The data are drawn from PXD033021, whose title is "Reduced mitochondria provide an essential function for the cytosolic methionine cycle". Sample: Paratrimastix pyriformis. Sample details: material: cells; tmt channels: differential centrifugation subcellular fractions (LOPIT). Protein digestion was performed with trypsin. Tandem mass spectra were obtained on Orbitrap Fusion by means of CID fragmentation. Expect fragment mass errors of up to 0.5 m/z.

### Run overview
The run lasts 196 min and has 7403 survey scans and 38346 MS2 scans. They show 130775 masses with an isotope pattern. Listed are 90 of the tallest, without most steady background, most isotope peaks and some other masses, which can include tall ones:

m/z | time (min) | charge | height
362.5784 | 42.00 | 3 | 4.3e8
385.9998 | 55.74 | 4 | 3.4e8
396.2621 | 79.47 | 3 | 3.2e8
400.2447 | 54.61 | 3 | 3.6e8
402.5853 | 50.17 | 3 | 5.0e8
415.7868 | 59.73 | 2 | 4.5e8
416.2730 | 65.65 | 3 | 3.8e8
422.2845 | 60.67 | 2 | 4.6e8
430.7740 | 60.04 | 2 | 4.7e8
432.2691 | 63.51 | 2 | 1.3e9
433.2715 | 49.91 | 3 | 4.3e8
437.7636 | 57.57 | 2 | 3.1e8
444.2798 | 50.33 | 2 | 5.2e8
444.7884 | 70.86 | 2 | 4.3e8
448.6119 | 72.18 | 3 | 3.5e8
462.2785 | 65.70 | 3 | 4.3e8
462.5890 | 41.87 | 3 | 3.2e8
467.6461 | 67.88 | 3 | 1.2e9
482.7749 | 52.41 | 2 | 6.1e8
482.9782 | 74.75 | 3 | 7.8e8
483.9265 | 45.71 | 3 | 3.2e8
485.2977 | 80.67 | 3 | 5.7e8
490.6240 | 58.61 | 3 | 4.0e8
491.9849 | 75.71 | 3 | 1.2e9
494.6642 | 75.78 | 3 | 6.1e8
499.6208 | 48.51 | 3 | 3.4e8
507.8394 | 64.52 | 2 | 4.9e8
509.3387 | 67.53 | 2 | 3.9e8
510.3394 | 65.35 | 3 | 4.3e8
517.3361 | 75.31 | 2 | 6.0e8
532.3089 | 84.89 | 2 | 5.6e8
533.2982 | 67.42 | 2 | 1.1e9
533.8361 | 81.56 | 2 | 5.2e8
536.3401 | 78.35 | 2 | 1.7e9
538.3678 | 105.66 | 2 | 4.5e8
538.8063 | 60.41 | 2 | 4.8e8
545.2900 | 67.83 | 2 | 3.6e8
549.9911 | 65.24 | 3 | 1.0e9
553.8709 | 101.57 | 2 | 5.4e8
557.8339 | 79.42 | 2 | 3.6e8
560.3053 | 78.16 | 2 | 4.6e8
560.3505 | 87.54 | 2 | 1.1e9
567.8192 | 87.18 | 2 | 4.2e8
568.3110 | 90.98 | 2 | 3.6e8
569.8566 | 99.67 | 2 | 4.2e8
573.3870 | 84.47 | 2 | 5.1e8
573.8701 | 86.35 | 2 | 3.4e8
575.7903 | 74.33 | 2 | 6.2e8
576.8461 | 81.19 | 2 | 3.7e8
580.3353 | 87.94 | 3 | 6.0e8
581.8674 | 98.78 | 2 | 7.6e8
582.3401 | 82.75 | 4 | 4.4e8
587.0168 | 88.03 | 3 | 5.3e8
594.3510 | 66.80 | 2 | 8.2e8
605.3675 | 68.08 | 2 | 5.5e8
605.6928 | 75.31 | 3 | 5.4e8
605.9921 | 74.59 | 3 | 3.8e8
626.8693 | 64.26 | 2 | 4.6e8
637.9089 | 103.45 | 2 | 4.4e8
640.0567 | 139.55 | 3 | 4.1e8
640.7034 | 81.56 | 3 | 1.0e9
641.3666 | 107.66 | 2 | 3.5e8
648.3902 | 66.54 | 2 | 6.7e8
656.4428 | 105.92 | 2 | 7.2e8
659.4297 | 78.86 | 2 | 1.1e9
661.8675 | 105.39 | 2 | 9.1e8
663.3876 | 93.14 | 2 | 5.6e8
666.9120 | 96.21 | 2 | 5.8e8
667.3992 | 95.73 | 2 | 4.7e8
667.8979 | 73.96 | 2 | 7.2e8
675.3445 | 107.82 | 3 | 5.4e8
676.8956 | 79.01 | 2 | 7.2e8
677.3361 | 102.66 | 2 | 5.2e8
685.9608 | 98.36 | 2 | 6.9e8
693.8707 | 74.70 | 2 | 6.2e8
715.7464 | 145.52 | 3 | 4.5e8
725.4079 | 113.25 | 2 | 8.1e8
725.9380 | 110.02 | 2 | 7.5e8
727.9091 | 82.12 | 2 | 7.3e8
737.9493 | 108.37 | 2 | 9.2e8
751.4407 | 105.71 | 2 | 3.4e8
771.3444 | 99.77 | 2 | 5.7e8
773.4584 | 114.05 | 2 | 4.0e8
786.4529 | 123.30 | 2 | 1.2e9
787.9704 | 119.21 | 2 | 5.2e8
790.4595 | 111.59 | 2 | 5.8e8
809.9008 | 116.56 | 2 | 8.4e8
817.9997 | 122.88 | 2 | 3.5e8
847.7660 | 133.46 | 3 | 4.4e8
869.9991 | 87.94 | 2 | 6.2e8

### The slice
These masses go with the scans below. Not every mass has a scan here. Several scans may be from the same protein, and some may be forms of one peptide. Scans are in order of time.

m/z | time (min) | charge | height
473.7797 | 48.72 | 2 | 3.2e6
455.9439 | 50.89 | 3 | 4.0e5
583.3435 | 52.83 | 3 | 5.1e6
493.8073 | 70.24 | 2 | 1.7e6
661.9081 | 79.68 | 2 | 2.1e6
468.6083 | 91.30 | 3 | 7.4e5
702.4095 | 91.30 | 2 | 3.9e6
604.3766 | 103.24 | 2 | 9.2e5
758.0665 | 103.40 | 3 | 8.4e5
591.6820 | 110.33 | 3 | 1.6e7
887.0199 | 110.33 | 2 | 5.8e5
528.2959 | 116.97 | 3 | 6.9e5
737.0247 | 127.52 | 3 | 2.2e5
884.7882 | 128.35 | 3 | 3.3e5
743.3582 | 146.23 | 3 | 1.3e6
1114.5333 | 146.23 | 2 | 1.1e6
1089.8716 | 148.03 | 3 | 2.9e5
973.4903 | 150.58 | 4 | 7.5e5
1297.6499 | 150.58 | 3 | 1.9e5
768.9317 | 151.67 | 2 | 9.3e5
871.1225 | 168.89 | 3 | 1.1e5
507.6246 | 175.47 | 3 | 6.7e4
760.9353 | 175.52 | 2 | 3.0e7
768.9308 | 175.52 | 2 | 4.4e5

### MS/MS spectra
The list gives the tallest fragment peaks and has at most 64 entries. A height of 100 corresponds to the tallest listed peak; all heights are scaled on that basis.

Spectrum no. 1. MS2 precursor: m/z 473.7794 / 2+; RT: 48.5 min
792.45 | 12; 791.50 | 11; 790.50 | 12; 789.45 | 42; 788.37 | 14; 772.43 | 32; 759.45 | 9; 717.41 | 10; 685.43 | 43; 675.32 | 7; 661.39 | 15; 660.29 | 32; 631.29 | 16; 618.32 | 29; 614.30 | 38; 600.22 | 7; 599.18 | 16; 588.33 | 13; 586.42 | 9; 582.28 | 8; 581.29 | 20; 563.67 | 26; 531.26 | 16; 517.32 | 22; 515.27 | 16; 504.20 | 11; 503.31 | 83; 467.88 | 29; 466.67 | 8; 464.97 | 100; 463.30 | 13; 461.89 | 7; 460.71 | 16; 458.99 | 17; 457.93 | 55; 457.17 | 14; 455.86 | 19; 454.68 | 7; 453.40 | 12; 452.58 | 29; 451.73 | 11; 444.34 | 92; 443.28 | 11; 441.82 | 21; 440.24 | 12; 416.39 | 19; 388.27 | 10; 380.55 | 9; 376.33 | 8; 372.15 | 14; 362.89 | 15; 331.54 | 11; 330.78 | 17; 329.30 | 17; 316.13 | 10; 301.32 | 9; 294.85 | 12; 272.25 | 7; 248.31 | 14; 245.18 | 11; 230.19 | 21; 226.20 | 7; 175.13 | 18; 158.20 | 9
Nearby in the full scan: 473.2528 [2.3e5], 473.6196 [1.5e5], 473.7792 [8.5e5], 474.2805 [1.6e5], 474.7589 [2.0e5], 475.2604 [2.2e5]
Top candidate: [TMT6plex]-VDAVASR
Conf.: 98%
From: Charged multivesicular body protein 1 (PAPYR_7434, A0ABQ8UG87)
Ion assignments: 175.13 y1, 503.31 y5, 618.32 y6, 329.30 b1, 444.34 b2, 515.27 b3, 614.30 b4, 685.43 b5, 772.43 b6, 245.18 y2-NH3, 316.13 y3-NH3, 301.32 a1, 464.97 parent-H2O++, 504.20 y5 13C

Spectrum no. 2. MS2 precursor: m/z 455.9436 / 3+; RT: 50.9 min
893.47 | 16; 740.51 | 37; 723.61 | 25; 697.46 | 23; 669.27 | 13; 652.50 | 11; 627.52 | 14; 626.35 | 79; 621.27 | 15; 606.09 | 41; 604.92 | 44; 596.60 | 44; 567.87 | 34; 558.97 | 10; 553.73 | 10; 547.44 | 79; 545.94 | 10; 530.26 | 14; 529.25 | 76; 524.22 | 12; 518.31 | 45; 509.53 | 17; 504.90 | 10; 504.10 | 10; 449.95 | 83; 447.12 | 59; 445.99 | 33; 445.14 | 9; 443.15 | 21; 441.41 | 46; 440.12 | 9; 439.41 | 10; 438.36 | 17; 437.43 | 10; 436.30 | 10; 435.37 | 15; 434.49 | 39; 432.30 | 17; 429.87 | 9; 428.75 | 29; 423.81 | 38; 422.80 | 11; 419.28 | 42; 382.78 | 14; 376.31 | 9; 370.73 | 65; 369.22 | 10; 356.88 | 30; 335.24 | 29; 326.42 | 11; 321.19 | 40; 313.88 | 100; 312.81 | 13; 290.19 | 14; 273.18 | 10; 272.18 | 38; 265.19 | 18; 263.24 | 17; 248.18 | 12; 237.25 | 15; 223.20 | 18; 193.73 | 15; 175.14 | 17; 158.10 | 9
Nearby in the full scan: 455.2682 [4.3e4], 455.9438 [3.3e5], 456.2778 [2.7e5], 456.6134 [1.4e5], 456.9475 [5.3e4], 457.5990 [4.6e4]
Top candidate: [TMT6plex]-RSPVAPPTVGR
Conf.: 99%
From: SAC3/GANP family (PAPYR_1080, A0ABQ8UV67)
Ion assignments: 175.14 y1, 432.30 y4, 529.25 y5, 265.19 y5++, 626.35 y6, 313.88 y6++, 697.46 y7, 893.47 y9, 447.12 y9++, 193.73 b1++, 237.25 b2++, 669.27 b4, 335.24 b4++, 740.51 b5, 370.73 b5++, 419.28 b6++, 518.31 b8++, 567.87 b9++, 596.60 b10++, 158.10 y1-NH3, 652.50 b4-NH3, 558.97 b9-H2O++, 449.95 parent-H2O+++, 530.26 y5 13C, 627.52 y6 13C

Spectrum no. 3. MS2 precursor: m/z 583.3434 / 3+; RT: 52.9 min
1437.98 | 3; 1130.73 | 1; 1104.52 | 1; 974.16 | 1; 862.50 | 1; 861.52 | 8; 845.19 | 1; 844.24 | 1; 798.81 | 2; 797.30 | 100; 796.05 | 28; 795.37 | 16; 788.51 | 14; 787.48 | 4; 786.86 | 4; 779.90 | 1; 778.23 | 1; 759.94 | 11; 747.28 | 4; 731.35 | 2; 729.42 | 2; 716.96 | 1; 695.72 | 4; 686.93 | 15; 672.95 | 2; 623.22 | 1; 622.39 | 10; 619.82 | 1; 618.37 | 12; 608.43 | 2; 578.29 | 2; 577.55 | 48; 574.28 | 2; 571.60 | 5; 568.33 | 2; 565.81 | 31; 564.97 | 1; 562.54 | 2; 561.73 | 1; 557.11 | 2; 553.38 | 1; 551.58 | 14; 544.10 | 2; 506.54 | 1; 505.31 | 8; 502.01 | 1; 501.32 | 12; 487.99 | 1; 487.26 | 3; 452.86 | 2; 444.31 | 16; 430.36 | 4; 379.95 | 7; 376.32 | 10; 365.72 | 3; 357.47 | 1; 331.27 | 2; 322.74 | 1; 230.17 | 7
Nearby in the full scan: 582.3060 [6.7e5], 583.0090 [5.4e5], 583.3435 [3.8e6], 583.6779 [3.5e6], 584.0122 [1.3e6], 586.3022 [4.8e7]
Top candidate: [TMT6plex]-GK[TMT6plex]NENELEK[TMT6plex]
Conf.: 99%
From: Eukaryotic translation initiation factor 4C (PAPYR_1565, A0ABQ8UYP3)
Ion assignments: 376.32 y1, 505.31 y2, 618.37 y3, 861.52 y5, 1104.52 y7, 731.35 y8++, 379.95 b3++, 444.31 b4++, 501.32 b5++, 565.81 b6++, 622.39 b7++, 686.93 b8++, 577.55 parent-H2O+++, 862.50 y5 13C

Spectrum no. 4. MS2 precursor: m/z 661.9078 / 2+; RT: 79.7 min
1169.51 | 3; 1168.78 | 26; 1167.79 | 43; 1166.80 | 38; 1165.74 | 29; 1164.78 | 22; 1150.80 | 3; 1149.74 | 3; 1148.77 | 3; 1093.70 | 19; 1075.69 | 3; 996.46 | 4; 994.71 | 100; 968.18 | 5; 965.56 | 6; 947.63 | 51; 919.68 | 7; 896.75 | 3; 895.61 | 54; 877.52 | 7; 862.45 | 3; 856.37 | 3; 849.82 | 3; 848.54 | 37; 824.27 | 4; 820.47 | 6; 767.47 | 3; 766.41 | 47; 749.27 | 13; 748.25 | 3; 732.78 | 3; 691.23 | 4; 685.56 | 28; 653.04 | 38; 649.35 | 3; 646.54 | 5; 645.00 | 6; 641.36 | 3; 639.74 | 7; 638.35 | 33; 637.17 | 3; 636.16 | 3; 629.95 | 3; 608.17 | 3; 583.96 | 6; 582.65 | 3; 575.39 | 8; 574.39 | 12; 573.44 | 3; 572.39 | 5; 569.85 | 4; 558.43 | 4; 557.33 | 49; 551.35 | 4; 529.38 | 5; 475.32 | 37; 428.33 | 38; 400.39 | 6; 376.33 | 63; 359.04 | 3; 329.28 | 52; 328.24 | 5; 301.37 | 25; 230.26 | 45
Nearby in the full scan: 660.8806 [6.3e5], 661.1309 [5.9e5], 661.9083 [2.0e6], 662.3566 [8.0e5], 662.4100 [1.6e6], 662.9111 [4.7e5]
Top candidate: [TMT6plex]-VVEQYVK[TMT6plex]
Conf.: 99%
From: Actin binding protein (PAPYR_10646, A0ABQ8U8B9)
Ion assignments: 376.33 y1, 475.32 y2, 638.35 y3, 766.41 y4, 895.61 y5, 994.71 y6, 329.28 b1, 428.33 b2, 557.33 b3, 685.56 b4, 848.54 b5, 947.63 b6, 877.52 y5-H2O, 301.37 a1, 400.39 a2, 529.38 a3, 919.68 a6, 653.04 parent-H2O++, 558.43 b3 13C, 767.47 y4 13C, 896.75 y5 13C

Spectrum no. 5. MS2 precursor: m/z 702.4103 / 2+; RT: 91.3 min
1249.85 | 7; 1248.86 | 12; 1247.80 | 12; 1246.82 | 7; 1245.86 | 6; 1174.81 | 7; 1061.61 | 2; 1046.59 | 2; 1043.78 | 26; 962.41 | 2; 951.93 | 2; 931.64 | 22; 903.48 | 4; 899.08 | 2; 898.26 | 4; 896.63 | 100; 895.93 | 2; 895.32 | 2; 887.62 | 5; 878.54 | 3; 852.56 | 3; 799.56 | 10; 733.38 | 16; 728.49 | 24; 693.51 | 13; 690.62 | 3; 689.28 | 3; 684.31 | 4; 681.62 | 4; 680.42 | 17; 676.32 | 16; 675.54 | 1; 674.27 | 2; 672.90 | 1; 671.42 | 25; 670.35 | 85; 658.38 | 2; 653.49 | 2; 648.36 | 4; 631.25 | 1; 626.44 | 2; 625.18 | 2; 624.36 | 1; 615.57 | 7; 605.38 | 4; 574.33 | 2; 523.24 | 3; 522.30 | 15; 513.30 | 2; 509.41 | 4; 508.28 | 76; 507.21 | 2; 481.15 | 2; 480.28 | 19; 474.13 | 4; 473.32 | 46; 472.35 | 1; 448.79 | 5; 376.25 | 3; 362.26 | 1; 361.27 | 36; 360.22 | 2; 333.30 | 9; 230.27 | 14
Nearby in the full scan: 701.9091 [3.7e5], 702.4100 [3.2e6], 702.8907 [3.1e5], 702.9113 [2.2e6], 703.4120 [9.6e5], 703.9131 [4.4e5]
Top candidate: [TMT6plex]-MFPAGPTPK[TMT6plex]
Conf.: 99%
From: protein disulfide-isomerase (PAPYR_3746, A0ABQ8ULF6)
Ion assignments: 376.25 y1, 473.32 y2, 574.33 y3, 671.42 y4, 728.49 y5, 799.56 y6, 896.63 y7, 448.79 y7++, 1043.78 y8, 522.30 y8++, 361.27 b1, 508.28 b2, 605.38 b3, 676.32 b4, 733.38 b5, 931.64 b7, 653.49 y4-H2O, 878.54 y7-H2O, 513.30 y8-H2O++, 658.38 b4-H2O, 333.30 a1, 480.28 a2, 648.36 a4, 903.48 a7, 693.51 parent-H2O++, 362.26 b1 13C, 474.13 y2 13C, 509.41 b2 13C

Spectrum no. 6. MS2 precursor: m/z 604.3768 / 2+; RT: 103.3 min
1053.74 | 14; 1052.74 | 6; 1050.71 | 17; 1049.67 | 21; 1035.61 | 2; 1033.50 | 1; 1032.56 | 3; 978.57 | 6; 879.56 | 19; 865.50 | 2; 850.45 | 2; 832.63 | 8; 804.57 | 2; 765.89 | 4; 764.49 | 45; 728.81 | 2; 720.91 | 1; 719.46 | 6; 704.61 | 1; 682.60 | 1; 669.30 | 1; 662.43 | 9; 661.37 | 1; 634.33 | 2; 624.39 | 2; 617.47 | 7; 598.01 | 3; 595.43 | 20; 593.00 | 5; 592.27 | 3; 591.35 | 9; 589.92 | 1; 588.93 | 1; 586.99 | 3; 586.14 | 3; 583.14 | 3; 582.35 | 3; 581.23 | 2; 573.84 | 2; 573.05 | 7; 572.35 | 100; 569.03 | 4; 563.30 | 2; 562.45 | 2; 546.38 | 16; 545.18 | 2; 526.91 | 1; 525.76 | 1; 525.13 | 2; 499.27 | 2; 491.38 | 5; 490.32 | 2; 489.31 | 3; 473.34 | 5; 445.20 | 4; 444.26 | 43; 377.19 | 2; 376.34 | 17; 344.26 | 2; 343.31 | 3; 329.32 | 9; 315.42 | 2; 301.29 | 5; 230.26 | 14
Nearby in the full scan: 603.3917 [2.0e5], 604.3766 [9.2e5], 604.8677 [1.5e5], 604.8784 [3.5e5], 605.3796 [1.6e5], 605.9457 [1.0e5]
Top candidate: [TMT6plex]-VDFAGLK[TMT6plex]
Conf.: 99%
From: Protein kinase domain-containing protein (PAPYR_2493, A0ABQ8UPG7)
Ion assignments: 376.34 y1, 489.31 y2, 546.38 y3, 617.47 y4, 764.49 y5, 879.56 y6, 329.32 b1, 444.26 b2, 591.35 b3, 662.43 b4, 719.46 b5, 832.63 b6, 301.29 a1, 595.43 parent-H2O++, 377.19 y1 13C, 445.20 b2 13C, 592.27 b3 13C

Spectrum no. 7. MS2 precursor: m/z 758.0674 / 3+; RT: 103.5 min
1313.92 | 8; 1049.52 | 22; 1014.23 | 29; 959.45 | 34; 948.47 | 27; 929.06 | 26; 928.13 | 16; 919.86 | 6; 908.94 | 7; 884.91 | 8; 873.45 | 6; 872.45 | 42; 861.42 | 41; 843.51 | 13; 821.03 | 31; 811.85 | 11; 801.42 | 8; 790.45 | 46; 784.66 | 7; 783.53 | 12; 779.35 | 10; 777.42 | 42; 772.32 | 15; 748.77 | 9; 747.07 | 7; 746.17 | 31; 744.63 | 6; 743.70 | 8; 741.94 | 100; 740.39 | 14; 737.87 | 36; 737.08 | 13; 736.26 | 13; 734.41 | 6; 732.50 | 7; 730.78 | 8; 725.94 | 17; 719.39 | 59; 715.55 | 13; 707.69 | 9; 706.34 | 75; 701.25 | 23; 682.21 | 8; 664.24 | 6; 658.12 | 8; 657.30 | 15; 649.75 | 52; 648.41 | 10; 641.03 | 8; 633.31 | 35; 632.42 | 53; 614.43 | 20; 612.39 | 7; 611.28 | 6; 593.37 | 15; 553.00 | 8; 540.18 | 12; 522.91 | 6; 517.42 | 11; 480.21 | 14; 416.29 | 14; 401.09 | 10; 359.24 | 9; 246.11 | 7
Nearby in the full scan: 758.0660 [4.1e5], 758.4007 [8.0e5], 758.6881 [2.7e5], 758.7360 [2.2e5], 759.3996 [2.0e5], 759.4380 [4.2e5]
Top candidate: [TMT6plex]-AGAGM[Oxidation]PAASPELLAASDTGLAR
Conf.: 99%
From: MRH domain-containing protein (PAPYR_9911, A0ABQ8UCW2)
Ion assignments: 246.11 y2, 359.24 y3, 416.29 y4, 517.42 y5, 632.42 y6, 719.39 y7, 790.45 y8, 861.42 y9, 657.30 y13++, 736.26 y15++, 801.42 b7, 872.45 b8, 959.45 b9, 480.21 b9++, 593.37 b11++, 649.75 b12++, 706.34 b13++, 741.94 b14++, 777.42 b15++, 929.06 b18++, 1014.23 b20++, 1049.52 b21++, 843.51 y9-H2O, 648.41 y13-H2O++, 884.91 y18-H2O++, 641.03 b12-H2O++, 948.47 b19-H2O++, 701.25 y14++ or y7-H2O, 772.32 y16++ or y8-H2O, 873.45 b8 13C

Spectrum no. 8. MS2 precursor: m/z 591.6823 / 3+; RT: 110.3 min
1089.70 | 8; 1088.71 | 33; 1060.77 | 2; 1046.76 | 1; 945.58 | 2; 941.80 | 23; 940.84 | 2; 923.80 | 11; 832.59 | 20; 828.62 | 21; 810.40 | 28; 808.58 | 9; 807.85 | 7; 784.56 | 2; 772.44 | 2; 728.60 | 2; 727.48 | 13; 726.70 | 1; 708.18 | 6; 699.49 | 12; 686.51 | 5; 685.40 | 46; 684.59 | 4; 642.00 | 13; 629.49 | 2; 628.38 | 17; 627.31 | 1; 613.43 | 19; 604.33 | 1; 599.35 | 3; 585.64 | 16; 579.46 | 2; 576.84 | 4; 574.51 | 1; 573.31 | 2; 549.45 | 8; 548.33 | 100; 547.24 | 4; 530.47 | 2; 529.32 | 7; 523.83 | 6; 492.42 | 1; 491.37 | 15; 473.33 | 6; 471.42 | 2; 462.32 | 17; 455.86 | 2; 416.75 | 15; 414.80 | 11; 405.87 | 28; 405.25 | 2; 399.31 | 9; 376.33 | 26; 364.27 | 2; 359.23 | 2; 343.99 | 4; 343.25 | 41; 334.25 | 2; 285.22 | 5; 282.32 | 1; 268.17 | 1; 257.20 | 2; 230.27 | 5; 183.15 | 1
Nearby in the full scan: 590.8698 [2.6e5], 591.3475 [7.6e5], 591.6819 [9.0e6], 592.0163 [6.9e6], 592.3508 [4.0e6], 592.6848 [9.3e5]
Top candidate: [TMT6plex]-EGLVVTLFHGDK[TMT6plex]
Conf.: 99%
From: MRH domain-containing protein (PAPYR_9911, A0ABQ8UCW2)
Ion assignments: 376.33 y1, 491.37 y2, 548.33 y3, 685.40 y4, 343.25 y4++, 832.59 y5, 416.75 y5++, 945.58 y6, 523.83 y7++, 708.18 y11++, 529.32 b3, 628.38 b4, 727.48 b5, 364.27 b5++, 828.62 b6, 414.80 b6++, 1088.71 b8, 613.43 b9++, 642.00 b10++, 399.31 b2-NH3, 405.87 b6-H2O++, 462.32 b7-H2O++, 585.64 parent-H2O+++, 492.42 y2 13C, 530.47 b3 13C, 549.45 y3 13C, 629.49 b4 13C, 686.51 y4 13C, 728.60 b5 13C, 1089.70 b8 13C

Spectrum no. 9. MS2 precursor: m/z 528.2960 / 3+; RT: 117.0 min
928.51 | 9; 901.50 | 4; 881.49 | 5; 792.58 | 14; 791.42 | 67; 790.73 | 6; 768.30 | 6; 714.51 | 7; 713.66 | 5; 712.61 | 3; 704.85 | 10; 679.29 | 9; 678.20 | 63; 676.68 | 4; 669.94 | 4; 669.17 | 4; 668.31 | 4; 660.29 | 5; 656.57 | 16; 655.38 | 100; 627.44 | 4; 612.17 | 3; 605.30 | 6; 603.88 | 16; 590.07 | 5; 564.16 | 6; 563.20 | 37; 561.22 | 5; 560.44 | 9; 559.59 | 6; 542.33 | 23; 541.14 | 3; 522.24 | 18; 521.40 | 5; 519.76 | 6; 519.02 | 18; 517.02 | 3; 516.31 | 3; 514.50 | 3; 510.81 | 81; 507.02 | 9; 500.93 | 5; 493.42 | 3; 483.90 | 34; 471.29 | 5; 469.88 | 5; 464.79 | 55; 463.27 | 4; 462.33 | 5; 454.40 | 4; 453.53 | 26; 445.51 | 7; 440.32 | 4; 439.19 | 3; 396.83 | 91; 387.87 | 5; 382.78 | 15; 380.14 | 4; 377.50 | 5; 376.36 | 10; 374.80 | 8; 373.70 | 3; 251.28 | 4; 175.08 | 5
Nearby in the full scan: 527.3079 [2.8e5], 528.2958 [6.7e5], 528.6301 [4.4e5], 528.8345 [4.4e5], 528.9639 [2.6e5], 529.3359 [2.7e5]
Top candidate: [TMT6plex]-LAGALHLDWMAR
Conf.: 99%
From: Uncharacterized protein (PAPYR_6615, A0ABQ8UM04)
Ion assignments: 175.08 y1, 563.20 y4, 678.20 y5, 791.42 y6, 928.51 y7, 464.79 y7++, 521.40 y8++, 471.29 b3, 542.33 b4, 655.38 b5, 453.53 b7++, 510.81 b8++, 603.88 b9++, 704.85 b11++, 522.24 parent-H2O+++, 564.16 y4 13C, 656.57 b5 13C, 679.29 y5 13C

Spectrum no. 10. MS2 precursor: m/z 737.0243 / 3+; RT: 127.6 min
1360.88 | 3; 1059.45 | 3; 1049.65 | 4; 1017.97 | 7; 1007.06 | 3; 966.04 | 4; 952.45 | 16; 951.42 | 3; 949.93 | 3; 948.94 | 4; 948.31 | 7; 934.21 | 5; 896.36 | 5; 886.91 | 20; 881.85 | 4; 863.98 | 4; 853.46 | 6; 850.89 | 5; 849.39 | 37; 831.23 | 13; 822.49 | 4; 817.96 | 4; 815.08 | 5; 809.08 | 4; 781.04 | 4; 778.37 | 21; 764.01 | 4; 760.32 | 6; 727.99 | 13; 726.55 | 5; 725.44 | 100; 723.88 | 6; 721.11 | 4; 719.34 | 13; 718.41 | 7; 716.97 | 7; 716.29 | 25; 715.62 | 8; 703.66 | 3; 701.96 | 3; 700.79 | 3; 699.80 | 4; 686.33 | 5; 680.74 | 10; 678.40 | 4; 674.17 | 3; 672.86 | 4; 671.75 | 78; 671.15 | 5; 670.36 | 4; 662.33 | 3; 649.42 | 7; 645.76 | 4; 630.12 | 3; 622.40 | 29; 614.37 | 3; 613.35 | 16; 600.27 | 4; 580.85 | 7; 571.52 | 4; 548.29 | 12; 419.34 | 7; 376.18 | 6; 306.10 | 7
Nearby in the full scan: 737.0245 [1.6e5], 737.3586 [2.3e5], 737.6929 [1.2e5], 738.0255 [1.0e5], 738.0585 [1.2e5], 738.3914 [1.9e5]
Top candidate: [TMT6plex]-DMPLEDETTVAETELMR
Conf.: 99%
From: Ubiquitin-like domain-containing protein (PAPYR_2161, A0ABQ8UXT8)
Ion assignments: 306.10 y2, 419.34 y3, 548.29 y4, 649.42 y5, 778.37 y6, 849.39 y7, 1049.65 y9, 686.33 b4, 1059.45 b7, 580.85 b8++, 680.74 b10++, 716.29 b11++, 781.04 b12++, 952.45 b15++, 1017.97 b16++, 760.32 y6-H2O, 622.40 b9-H2O++, 671.75 b10-H2O++, 886.91 b14-H2O++, 831.23 b13++ or y7-H2O

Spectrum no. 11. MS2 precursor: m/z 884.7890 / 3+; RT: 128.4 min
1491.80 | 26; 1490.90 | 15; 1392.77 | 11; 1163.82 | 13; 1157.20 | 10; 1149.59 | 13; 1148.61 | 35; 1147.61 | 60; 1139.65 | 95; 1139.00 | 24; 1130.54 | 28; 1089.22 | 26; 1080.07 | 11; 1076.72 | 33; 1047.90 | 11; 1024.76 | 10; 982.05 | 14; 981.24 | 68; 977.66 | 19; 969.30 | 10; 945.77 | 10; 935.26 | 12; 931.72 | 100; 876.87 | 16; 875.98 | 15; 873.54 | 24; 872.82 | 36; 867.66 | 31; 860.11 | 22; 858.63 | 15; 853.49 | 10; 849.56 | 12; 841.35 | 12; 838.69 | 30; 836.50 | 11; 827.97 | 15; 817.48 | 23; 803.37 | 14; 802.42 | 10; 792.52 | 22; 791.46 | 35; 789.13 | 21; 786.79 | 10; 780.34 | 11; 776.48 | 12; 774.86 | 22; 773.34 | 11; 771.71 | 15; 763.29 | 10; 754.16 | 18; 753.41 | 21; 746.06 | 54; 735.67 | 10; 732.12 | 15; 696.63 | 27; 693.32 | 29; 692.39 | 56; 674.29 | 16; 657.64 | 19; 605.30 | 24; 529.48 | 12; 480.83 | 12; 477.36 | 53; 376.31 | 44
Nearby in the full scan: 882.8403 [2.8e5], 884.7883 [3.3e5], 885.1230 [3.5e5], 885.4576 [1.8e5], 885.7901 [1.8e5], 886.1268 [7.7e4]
Top candidate: [TMT6plex]-ENALC[Carbamidomethyl]SGDAPFVGQWVSQTK[TMT6plex]
Conf.: 99%
From: Protein kinase domain-containing protein (PAPYR_2493, A0ABQ8UPG7)
Ion assignments: 376.31 y1, 477.36 y2, 605.30 y3, 692.39 y4, 791.46 y5, 977.66 y6, 753.41 y11++, 789.13 y12++, 817.48 b5, 1076.72 b8, 1490.90 b12, 746.06 b12++, 774.86 b13++, 838.69 b14++, 931.72 b15++, 981.24 b16++, 1024.76 b17++, 696.63 b11++ or y10-NH3++, 1147.61 b9 or y19++, 693.32 y4 13C, 792.52 y5 13C

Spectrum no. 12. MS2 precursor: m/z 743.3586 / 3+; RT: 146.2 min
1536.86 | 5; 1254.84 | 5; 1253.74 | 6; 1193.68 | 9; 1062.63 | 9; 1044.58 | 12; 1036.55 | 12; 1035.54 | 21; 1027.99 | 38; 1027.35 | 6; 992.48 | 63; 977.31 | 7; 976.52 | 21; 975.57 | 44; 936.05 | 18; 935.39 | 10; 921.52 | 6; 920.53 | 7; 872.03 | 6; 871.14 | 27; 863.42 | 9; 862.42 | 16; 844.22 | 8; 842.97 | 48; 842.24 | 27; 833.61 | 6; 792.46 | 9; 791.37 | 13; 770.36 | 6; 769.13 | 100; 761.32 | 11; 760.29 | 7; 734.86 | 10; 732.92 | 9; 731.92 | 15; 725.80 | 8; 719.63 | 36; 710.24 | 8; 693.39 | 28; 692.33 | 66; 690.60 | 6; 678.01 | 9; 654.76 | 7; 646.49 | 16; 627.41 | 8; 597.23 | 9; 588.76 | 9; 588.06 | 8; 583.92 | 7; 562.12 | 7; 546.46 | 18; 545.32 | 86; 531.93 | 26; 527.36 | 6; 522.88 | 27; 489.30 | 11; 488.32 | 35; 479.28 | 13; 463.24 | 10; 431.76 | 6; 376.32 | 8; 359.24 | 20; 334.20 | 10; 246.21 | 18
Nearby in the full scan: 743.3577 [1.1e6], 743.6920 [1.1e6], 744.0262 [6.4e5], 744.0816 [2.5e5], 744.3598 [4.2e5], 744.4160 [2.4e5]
Top candidate: [TMT6plex]-EDTADTLSMDEVFGELAR
Conf.: 99%
From: protein disulfide-isomerase (PAPYR_3746, A0ABQ8ULF6)
Ion assignments: 246.21 y2, 488.32 y4, 545.32 y5, 692.33 y6, 791.37 y7, 920.53 y8, 1035.54 y9, 583.92 y10++, 1253.74 y11, 627.41 y11++, 761.32 b5, 862.42 b6, 431.76 b6++, 975.57 b7, 1062.63 b8, 531.93 b8++, 1193.68 b9, 597.23 b9++, 654.76 b10++, 719.63 b11++, 1536.86 b12, 769.13 b12++, 842.24 b13++, 871.14 b14++, 527.36 y5-H2O, 1044.58 b8-H2O, 710.24 b11-H2O++, 833.61 b13-H2O++, 359.24 y3 or b1, 588.76 b9-H2O++ or b9-NH3++, 935.39 b15++ or y17++, 489.30 y4 13C, 546.46 y5 13C, 693.39 y6 13C, 863.42 b6 13C, 976.52 b7 13C, 1036.55 y9 13C, 1254.84 y11 13C

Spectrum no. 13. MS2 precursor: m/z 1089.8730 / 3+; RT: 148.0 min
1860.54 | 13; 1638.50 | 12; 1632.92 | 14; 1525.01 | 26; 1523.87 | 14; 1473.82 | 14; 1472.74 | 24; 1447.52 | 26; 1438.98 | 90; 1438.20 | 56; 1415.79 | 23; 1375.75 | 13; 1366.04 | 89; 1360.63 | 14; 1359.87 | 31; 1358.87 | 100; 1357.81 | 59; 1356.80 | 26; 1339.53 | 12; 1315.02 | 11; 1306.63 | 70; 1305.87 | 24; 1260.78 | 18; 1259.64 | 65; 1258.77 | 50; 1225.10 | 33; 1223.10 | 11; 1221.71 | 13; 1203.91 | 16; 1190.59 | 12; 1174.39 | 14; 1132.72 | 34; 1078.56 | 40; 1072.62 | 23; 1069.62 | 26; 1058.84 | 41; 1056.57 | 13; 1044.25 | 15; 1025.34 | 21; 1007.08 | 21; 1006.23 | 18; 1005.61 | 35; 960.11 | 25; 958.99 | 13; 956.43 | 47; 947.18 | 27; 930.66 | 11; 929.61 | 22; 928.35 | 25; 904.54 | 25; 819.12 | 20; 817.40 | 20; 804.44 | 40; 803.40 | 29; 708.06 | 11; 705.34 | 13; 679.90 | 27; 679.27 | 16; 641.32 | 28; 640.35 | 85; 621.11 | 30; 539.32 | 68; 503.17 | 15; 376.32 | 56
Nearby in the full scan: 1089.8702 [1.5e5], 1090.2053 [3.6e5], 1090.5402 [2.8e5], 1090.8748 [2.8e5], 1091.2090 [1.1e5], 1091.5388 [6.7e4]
Top candidate: [TMT6plex]-C[Carbamidomethyl]LPTDIETVVGGC[Carbamidomethyl]IDGMQSTTYTYK[TMT6plex]
Conf.: 99%
From: MRH domain-containing protein (PAPYR_9911, A0ABQ8UCW2)
Ion assignments: 376.32 y1, 539.32 y2, 640.35 y3, 803.40 y4, 904.54 y5, 1005.61 y6, 1523.87 y11, 819.12 y12++, 956.43 y15++, 929.61 b6, 1058.84 b7, 1258.77 b9, 1357.81 b10, 708.06 b11++, 958.99 b16++, 1315.02 b22++, 947.18 y15-H2O++, 1305.87 b22-H2O++, 503.17 b2 or y6++, 641.32 y3 13C

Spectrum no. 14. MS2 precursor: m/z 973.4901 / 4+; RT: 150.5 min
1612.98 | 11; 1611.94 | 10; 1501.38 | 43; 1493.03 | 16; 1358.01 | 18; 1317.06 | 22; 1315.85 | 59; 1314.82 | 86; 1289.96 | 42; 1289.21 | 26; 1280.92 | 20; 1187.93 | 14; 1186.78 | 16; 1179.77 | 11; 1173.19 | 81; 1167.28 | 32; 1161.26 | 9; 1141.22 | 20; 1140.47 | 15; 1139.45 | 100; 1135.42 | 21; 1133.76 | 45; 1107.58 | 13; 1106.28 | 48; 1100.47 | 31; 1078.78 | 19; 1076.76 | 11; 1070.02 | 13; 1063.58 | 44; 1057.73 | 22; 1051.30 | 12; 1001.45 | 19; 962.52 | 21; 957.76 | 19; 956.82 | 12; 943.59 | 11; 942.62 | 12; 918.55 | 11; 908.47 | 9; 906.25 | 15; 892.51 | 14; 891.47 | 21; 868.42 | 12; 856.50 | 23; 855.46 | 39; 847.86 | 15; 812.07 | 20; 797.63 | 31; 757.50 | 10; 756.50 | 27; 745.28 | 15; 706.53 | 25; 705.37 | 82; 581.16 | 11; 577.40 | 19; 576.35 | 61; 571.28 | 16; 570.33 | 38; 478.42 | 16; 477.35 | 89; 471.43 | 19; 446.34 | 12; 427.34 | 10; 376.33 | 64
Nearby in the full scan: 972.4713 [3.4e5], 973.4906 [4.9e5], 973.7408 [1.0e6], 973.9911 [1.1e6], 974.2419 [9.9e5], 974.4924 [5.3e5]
Top candidate: [TMT6plex]-GALVWVSDEQPSIEATQDLNDNTTDAWEVTK[TMT6plex]
Conf.: 99%
From: protein disulfide-isomerase (PAPYR_3746, A0ABQ8ULF6)
Ion assignments: 376.33 y1, 477.35 y2, 576.35 y3, 705.37 y4, 891.47 y5, 446.34 y5++, 962.52 y6, 812.07 y12++, 868.42 y13++, 1289.21 y21++, 471.43 b3, 570.33 b4, 756.50 b5, 855.46 b6, 942.62 b7, 1057.73 b8, 1186.78 b9, 1314.82 b10, 1611.94 b13, 1078.78 b18++, 1135.42 b19++, 478.42 y2 13C, 571.28 b4 13C, 577.40 y3 13C, 706.53 y4 13C, 757.50 b5 13C, 856.50 b6 13C, 892.51 y5 13C, 1187.93 b9 13C, 1315.85 b10 13C, 1612.98 b13 13C

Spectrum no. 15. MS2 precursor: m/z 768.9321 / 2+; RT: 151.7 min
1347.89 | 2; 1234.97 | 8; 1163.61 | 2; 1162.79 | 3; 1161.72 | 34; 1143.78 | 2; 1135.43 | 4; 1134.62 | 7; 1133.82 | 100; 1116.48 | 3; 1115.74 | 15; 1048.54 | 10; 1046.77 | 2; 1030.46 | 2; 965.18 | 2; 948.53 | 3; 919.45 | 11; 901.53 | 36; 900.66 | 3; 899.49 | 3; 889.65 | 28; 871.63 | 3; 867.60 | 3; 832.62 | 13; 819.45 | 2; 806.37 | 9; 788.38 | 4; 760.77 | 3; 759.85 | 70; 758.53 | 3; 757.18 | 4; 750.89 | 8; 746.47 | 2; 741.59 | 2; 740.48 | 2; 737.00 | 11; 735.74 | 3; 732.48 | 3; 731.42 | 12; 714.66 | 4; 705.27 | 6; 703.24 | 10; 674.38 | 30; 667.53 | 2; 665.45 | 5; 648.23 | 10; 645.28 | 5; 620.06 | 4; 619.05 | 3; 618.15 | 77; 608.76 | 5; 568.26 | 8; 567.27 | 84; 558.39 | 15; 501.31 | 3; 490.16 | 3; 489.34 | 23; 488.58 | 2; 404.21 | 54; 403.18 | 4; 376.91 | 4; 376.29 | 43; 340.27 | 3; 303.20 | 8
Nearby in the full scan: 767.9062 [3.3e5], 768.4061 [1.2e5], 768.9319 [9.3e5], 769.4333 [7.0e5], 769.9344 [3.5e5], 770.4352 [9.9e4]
Top candidate: [Acetyl]-M[Oxidation]ITPFGTIEIK[TMT6plex]
Conf.: 99%
From: Actin binding protein (PAPYR_10646, A0ABQ8U8B9)
Ion assignments: 489.34 y2, 731.42 y4, 832.62 y5, 889.65 y6, 1133.82 y8, 567.27 y8++, 1347.89 y10, 674.38 y10++, 303.20 b2, 404.21 b3, 501.31 b4, 648.23 b5, 705.27 b6, 806.37 b7, 919.45 b8, 1048.54 b9, 1161.72 b10, 871.63 y6-H2O, 1115.74 y8-H2O, 558.39 y8-H2O++, 788.38 b7-H2O, 901.53 b8-H2O, 1030.46 b9-H2O, 376.29 y1 or a3, 618.15 y9++ or y3, 759.85 parent-H2O++, 490.16 y2 13C, 732.48 y4 13C, 1134.62 y8 13C, 1162.79 b10 13C

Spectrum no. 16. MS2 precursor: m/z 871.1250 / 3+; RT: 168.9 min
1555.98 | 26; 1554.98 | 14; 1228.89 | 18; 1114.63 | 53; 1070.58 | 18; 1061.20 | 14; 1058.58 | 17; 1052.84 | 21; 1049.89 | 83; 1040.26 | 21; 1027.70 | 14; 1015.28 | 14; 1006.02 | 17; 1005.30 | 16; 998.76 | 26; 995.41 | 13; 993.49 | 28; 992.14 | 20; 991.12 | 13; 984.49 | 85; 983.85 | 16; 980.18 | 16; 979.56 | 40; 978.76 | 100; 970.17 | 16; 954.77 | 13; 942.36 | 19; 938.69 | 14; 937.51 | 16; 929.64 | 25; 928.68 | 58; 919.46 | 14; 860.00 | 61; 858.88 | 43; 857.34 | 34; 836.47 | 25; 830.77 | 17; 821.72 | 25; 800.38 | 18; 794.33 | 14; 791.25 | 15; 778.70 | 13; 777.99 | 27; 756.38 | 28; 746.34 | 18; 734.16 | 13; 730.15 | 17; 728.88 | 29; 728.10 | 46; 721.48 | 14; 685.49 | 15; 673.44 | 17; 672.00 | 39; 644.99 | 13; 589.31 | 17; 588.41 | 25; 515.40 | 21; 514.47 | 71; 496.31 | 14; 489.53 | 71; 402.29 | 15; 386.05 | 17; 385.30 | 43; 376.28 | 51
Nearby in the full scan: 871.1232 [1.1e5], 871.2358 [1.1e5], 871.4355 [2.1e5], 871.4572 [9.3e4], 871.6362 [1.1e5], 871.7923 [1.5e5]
Top candidate: [TMT6plex]-MYFPTASEADLVSLTELEPLR
Conf.: 90%
From: Metallo-beta-lactamase domain-containing protein (PAPYR_3047, A0ABQ8UNP2)
Ion assignments: 385.30 y3, 514.47 y4, 756.38 y6, 857.34 y7, 836.47 y15++, 1027.70 b7, 672.00 b10++, 777.99 b12++, 821.72 b13++, 928.68 b15++, 993.49 b16++, 1049.89 b17++, 919.46 b15-H2O++, 496.31 a2 or y4-H2O, 728.10 b11++ or y13++, 515.40 y4 13C

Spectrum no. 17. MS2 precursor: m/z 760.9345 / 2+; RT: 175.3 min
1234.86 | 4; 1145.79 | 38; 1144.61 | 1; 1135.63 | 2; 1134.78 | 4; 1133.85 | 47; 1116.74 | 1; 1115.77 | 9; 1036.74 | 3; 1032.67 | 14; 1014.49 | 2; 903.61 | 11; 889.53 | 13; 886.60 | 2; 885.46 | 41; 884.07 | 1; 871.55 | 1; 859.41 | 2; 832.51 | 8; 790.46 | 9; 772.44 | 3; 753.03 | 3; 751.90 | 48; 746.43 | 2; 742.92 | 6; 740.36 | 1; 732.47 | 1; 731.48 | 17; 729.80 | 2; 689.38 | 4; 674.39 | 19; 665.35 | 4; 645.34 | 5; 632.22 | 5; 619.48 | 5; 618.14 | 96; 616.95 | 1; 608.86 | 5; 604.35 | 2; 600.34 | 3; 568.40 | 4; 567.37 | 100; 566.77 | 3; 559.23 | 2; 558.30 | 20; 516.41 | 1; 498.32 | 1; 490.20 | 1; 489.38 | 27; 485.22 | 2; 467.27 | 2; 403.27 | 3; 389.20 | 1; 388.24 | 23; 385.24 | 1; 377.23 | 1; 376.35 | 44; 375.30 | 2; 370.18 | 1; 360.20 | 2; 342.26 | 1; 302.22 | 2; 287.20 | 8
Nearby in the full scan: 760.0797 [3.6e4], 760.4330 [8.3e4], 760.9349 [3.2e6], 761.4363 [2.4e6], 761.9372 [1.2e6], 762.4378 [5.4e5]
Against scan 15, the neutral mass is about 16.00 Da lighter. Shared peaks include that scan's y2, y4, y5, y6, y8, y8++ and y10++. Moved by the same mass: scan 15's b2 to 287.20, b3 to 388.24, b5 to 632.22, b6 to 689.38, b7 to 790.46.
Top candidate: [Acetyl]-MITPFGTIEIK[TMT6plex]
Conf.: 99%
From: Actin binding protein (PAPYR_10646, A0ABQ8U8B9)
Ion assignments: 376.35 y1, 489.38 y2, 731.48 y4, 832.51 y5, 889.53 y6, 1036.74 y7, 1133.85 y8, 567.37 y8++, 1234.86 y9, 618.14 y9++, 674.39 y10++, 287.20 b2, 388.24 b3, 632.22 b5, 689.38 b6, 790.46 b7, 903.61 b8, 1032.67 b9, 1145.79 b10, 600.34 y3-H2O, 1115.77 y8-H2O, 558.30 y8-H2O++, 772.44 b7-H2O, 885.46 b8-H2O, 751.90 parent-H2O++, 377.23 y1 13C, 389.20 b3 13C, 490.20 y2 13C, 732.47 y4 13C, 886.60 b8-H2O 13C, 1134.78 y8 13C

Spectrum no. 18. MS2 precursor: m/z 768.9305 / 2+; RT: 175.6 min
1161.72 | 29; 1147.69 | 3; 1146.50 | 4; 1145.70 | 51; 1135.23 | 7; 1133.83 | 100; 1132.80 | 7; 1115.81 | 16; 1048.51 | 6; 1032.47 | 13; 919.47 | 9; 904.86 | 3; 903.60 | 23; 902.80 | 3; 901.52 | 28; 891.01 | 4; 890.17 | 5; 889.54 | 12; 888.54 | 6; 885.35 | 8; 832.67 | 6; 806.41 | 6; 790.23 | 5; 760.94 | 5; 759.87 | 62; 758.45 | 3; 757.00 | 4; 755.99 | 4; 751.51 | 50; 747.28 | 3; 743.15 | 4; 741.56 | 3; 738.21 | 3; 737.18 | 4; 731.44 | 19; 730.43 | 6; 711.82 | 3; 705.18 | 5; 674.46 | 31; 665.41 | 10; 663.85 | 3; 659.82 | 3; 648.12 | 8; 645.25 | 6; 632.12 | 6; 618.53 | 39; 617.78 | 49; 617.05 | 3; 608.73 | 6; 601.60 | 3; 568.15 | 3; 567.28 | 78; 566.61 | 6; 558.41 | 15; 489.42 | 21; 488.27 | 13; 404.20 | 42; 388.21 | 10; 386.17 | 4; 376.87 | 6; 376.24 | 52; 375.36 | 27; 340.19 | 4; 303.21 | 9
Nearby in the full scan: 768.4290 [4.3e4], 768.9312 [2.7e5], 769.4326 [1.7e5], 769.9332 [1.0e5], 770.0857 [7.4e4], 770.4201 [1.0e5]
Same precursor as scan 15, but 24 min later. The peaks in common include that scan's b10, y2, y4, y5, y6, y8, y8++ and y10++.
Top candidate: [Acetyl]-M[Oxidation]ITPFGTIEIK[TMT6plex]
Conf.: 99%
From: Actin binding protein (PAPYR_10646, A0ABQ8U8B9)
Ion assignments: 489.42 y2, 618.53 y3, 731.44 y4, 832.67 y5, 889.54 y6, 1133.83 y8, 567.28 y8++, 617.78 y9++, 674.46 y10++, 303.21 b2, 404.20 b3, 648.12 b5, 806.41 b7, 919.47 b8, 1048.51 b9, 1161.72 b10, 1115.81 y8-H2O, 558.41 y8-H2O++, 665.41 y10-H2O++, 386.17 b3-H2O, 901.52 b8-H2O, 376.24 y1 or a3, 759.87 parent-H2O++

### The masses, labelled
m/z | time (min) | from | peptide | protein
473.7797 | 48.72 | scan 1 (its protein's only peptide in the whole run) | [TMT6plex]-VDAVASR | Charged multivesicular body protein 1 (A0ABQ8UG87) (rests on one peptide)
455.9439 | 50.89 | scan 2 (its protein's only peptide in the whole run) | [TMT6plex]-RSPVAPPTVGR | SAC3/GANP family (A0ABQ8UV67) (rests on one peptide)
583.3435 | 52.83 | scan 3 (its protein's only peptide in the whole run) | [TMT6plex]-GK[TMT6plex]NENELEK[TMT6plex] | Eukaryotic translation initiation factor 4C (A0ABQ8UYP3) (rests on one peptide)
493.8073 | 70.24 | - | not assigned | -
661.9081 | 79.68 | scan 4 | [TMT6plex]-VVEQYVK[TMT6plex] | Actin binding protein (A0ABQ8U8B9)
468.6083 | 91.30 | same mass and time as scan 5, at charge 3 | [TMT6plex]-MFPAGPTPK[TMT6plex] | protein disulfide-isomerase (A0ABQ8ULF6)
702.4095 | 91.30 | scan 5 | [TMT6plex]-MFPAGPTPK[TMT6plex] | protein disulfide-isomerase (A0ABQ8ULF6)
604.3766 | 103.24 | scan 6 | [TMT6plex]-VDFAGLK[TMT6plex] | Protein kinase domain-containing protein (A0ABQ8UPG7)
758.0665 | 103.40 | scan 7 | [TMT6plex]-AGAGM[Oxidation]PAASPELLAASDTGLAR | MRH domain-containing protein (A0ABQ8UCW2)
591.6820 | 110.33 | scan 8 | [TMT6plex]-EGLVVTLFHGDK[TMT6plex] | MRH domain-containing protein (A0ABQ8UCW2)
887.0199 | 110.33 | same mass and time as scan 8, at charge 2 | [TMT6plex]-EGLVVTLFHGDK[TMT6plex] | MRH domain-containing protein (A0ABQ8UCW2)
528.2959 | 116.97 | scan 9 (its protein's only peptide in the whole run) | [TMT6plex]-LAGALHLDWMAR | Uncharacterized protein (A0ABQ8UM04) (rests on one peptide)
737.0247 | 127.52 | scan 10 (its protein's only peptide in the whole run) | [TMT6plex]-DMPLEDETTVAETELMR | Ubiquitin-like domain-containing protein (A0ABQ8UXT8) (rests on one peptide)
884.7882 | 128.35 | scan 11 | [TMT6plex]-ENALC[Carbamidomethyl]SGDAPFVGQWVSQTK[TMT6plex] | Protein kinase domain-containing protein (A0ABQ8UPG7)
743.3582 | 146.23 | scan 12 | [TMT6plex]-EDTADTLSMDEVFGELAR | protein disulfide-isomerase (A0ABQ8ULF6)
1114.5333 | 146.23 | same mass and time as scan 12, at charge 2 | [TMT6plex]-EDTADTLSMDEVFGELAR | protein disulfide-isomerase (A0ABQ8ULF6)
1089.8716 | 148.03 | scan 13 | [TMT6plex]-C[Carbamidomethyl]LPTDIETVVGGC[Carbamidomethyl]IDGMQSTTYTYK[TMT6plex] | MRH domain-containing protein (A0ABQ8UCW2)
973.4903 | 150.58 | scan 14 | [TMT6plex]-GALVWVSDEQPSIEATQDLNDNTTDAWEVTK[TMT6plex] | protein disulfide-isomerase (A0ABQ8ULF6)
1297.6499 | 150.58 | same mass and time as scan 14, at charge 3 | [TMT6plex]-GALVWVSDEQPSIEATQDLNDNTTDAWEVTK[TMT6plex] | protein disulfide-isomerase (A0ABQ8ULF6)
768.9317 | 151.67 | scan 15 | [Acetyl]-M[Oxidation]ITPFGTIEIK[TMT6plex] | Actin binding protein (A0ABQ8U8B9)
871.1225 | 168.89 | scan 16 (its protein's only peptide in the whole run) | [TMT6plex]-MYFPTASEADLVSLTELEPLR | Metallo-beta-lactamase domain-containing protein (A0ABQ8UNP2) (rests on one peptide)
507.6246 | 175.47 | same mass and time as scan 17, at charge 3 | [Acetyl]-MITPFGTIEIK[TMT6plex] | Actin binding protein (A0ABQ8U8B9)
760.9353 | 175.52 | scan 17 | [Acetyl]-MITPFGTIEIK[TMT6plex] | Actin binding protein (A0ABQ8U8B9)
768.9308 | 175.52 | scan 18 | [Acetyl]-M[Oxidation]ITPFGTIEIK[TMT6plex] | Actin binding protein (A0ABQ8U8B9)

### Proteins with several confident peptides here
- Scans 4, 15, 17 and 18: 2 peptides of Actin binding protein (PAPYR_10646, A0ABQ8U8B9). These scans cover residues 1-11 and 110-116 of its 266 residues.
- Scans 5, 12 and 14: 3 peptides of protein disulfide-isomerase (PAPYR_3746, A0ABQ8ULF6). These scans cover residues 73-103, 440-448 and 603-620 of its 682 residues.
- Scans 6 and 11: 2 peptides of Protein kinase domain-containing protein (PAPYR_2493, A0ABQ8UPG7). These scans cover residues 1463-1482 and 3078-3084 of its 3379 residues.
- Scans 7, 8 and 13: 3 peptides of MRH domain-containing protein (PAPYR_9911, A0ABQ8UCW2). These scans cover residues 66-77, 128-152 and 279-300 of its 304 residues.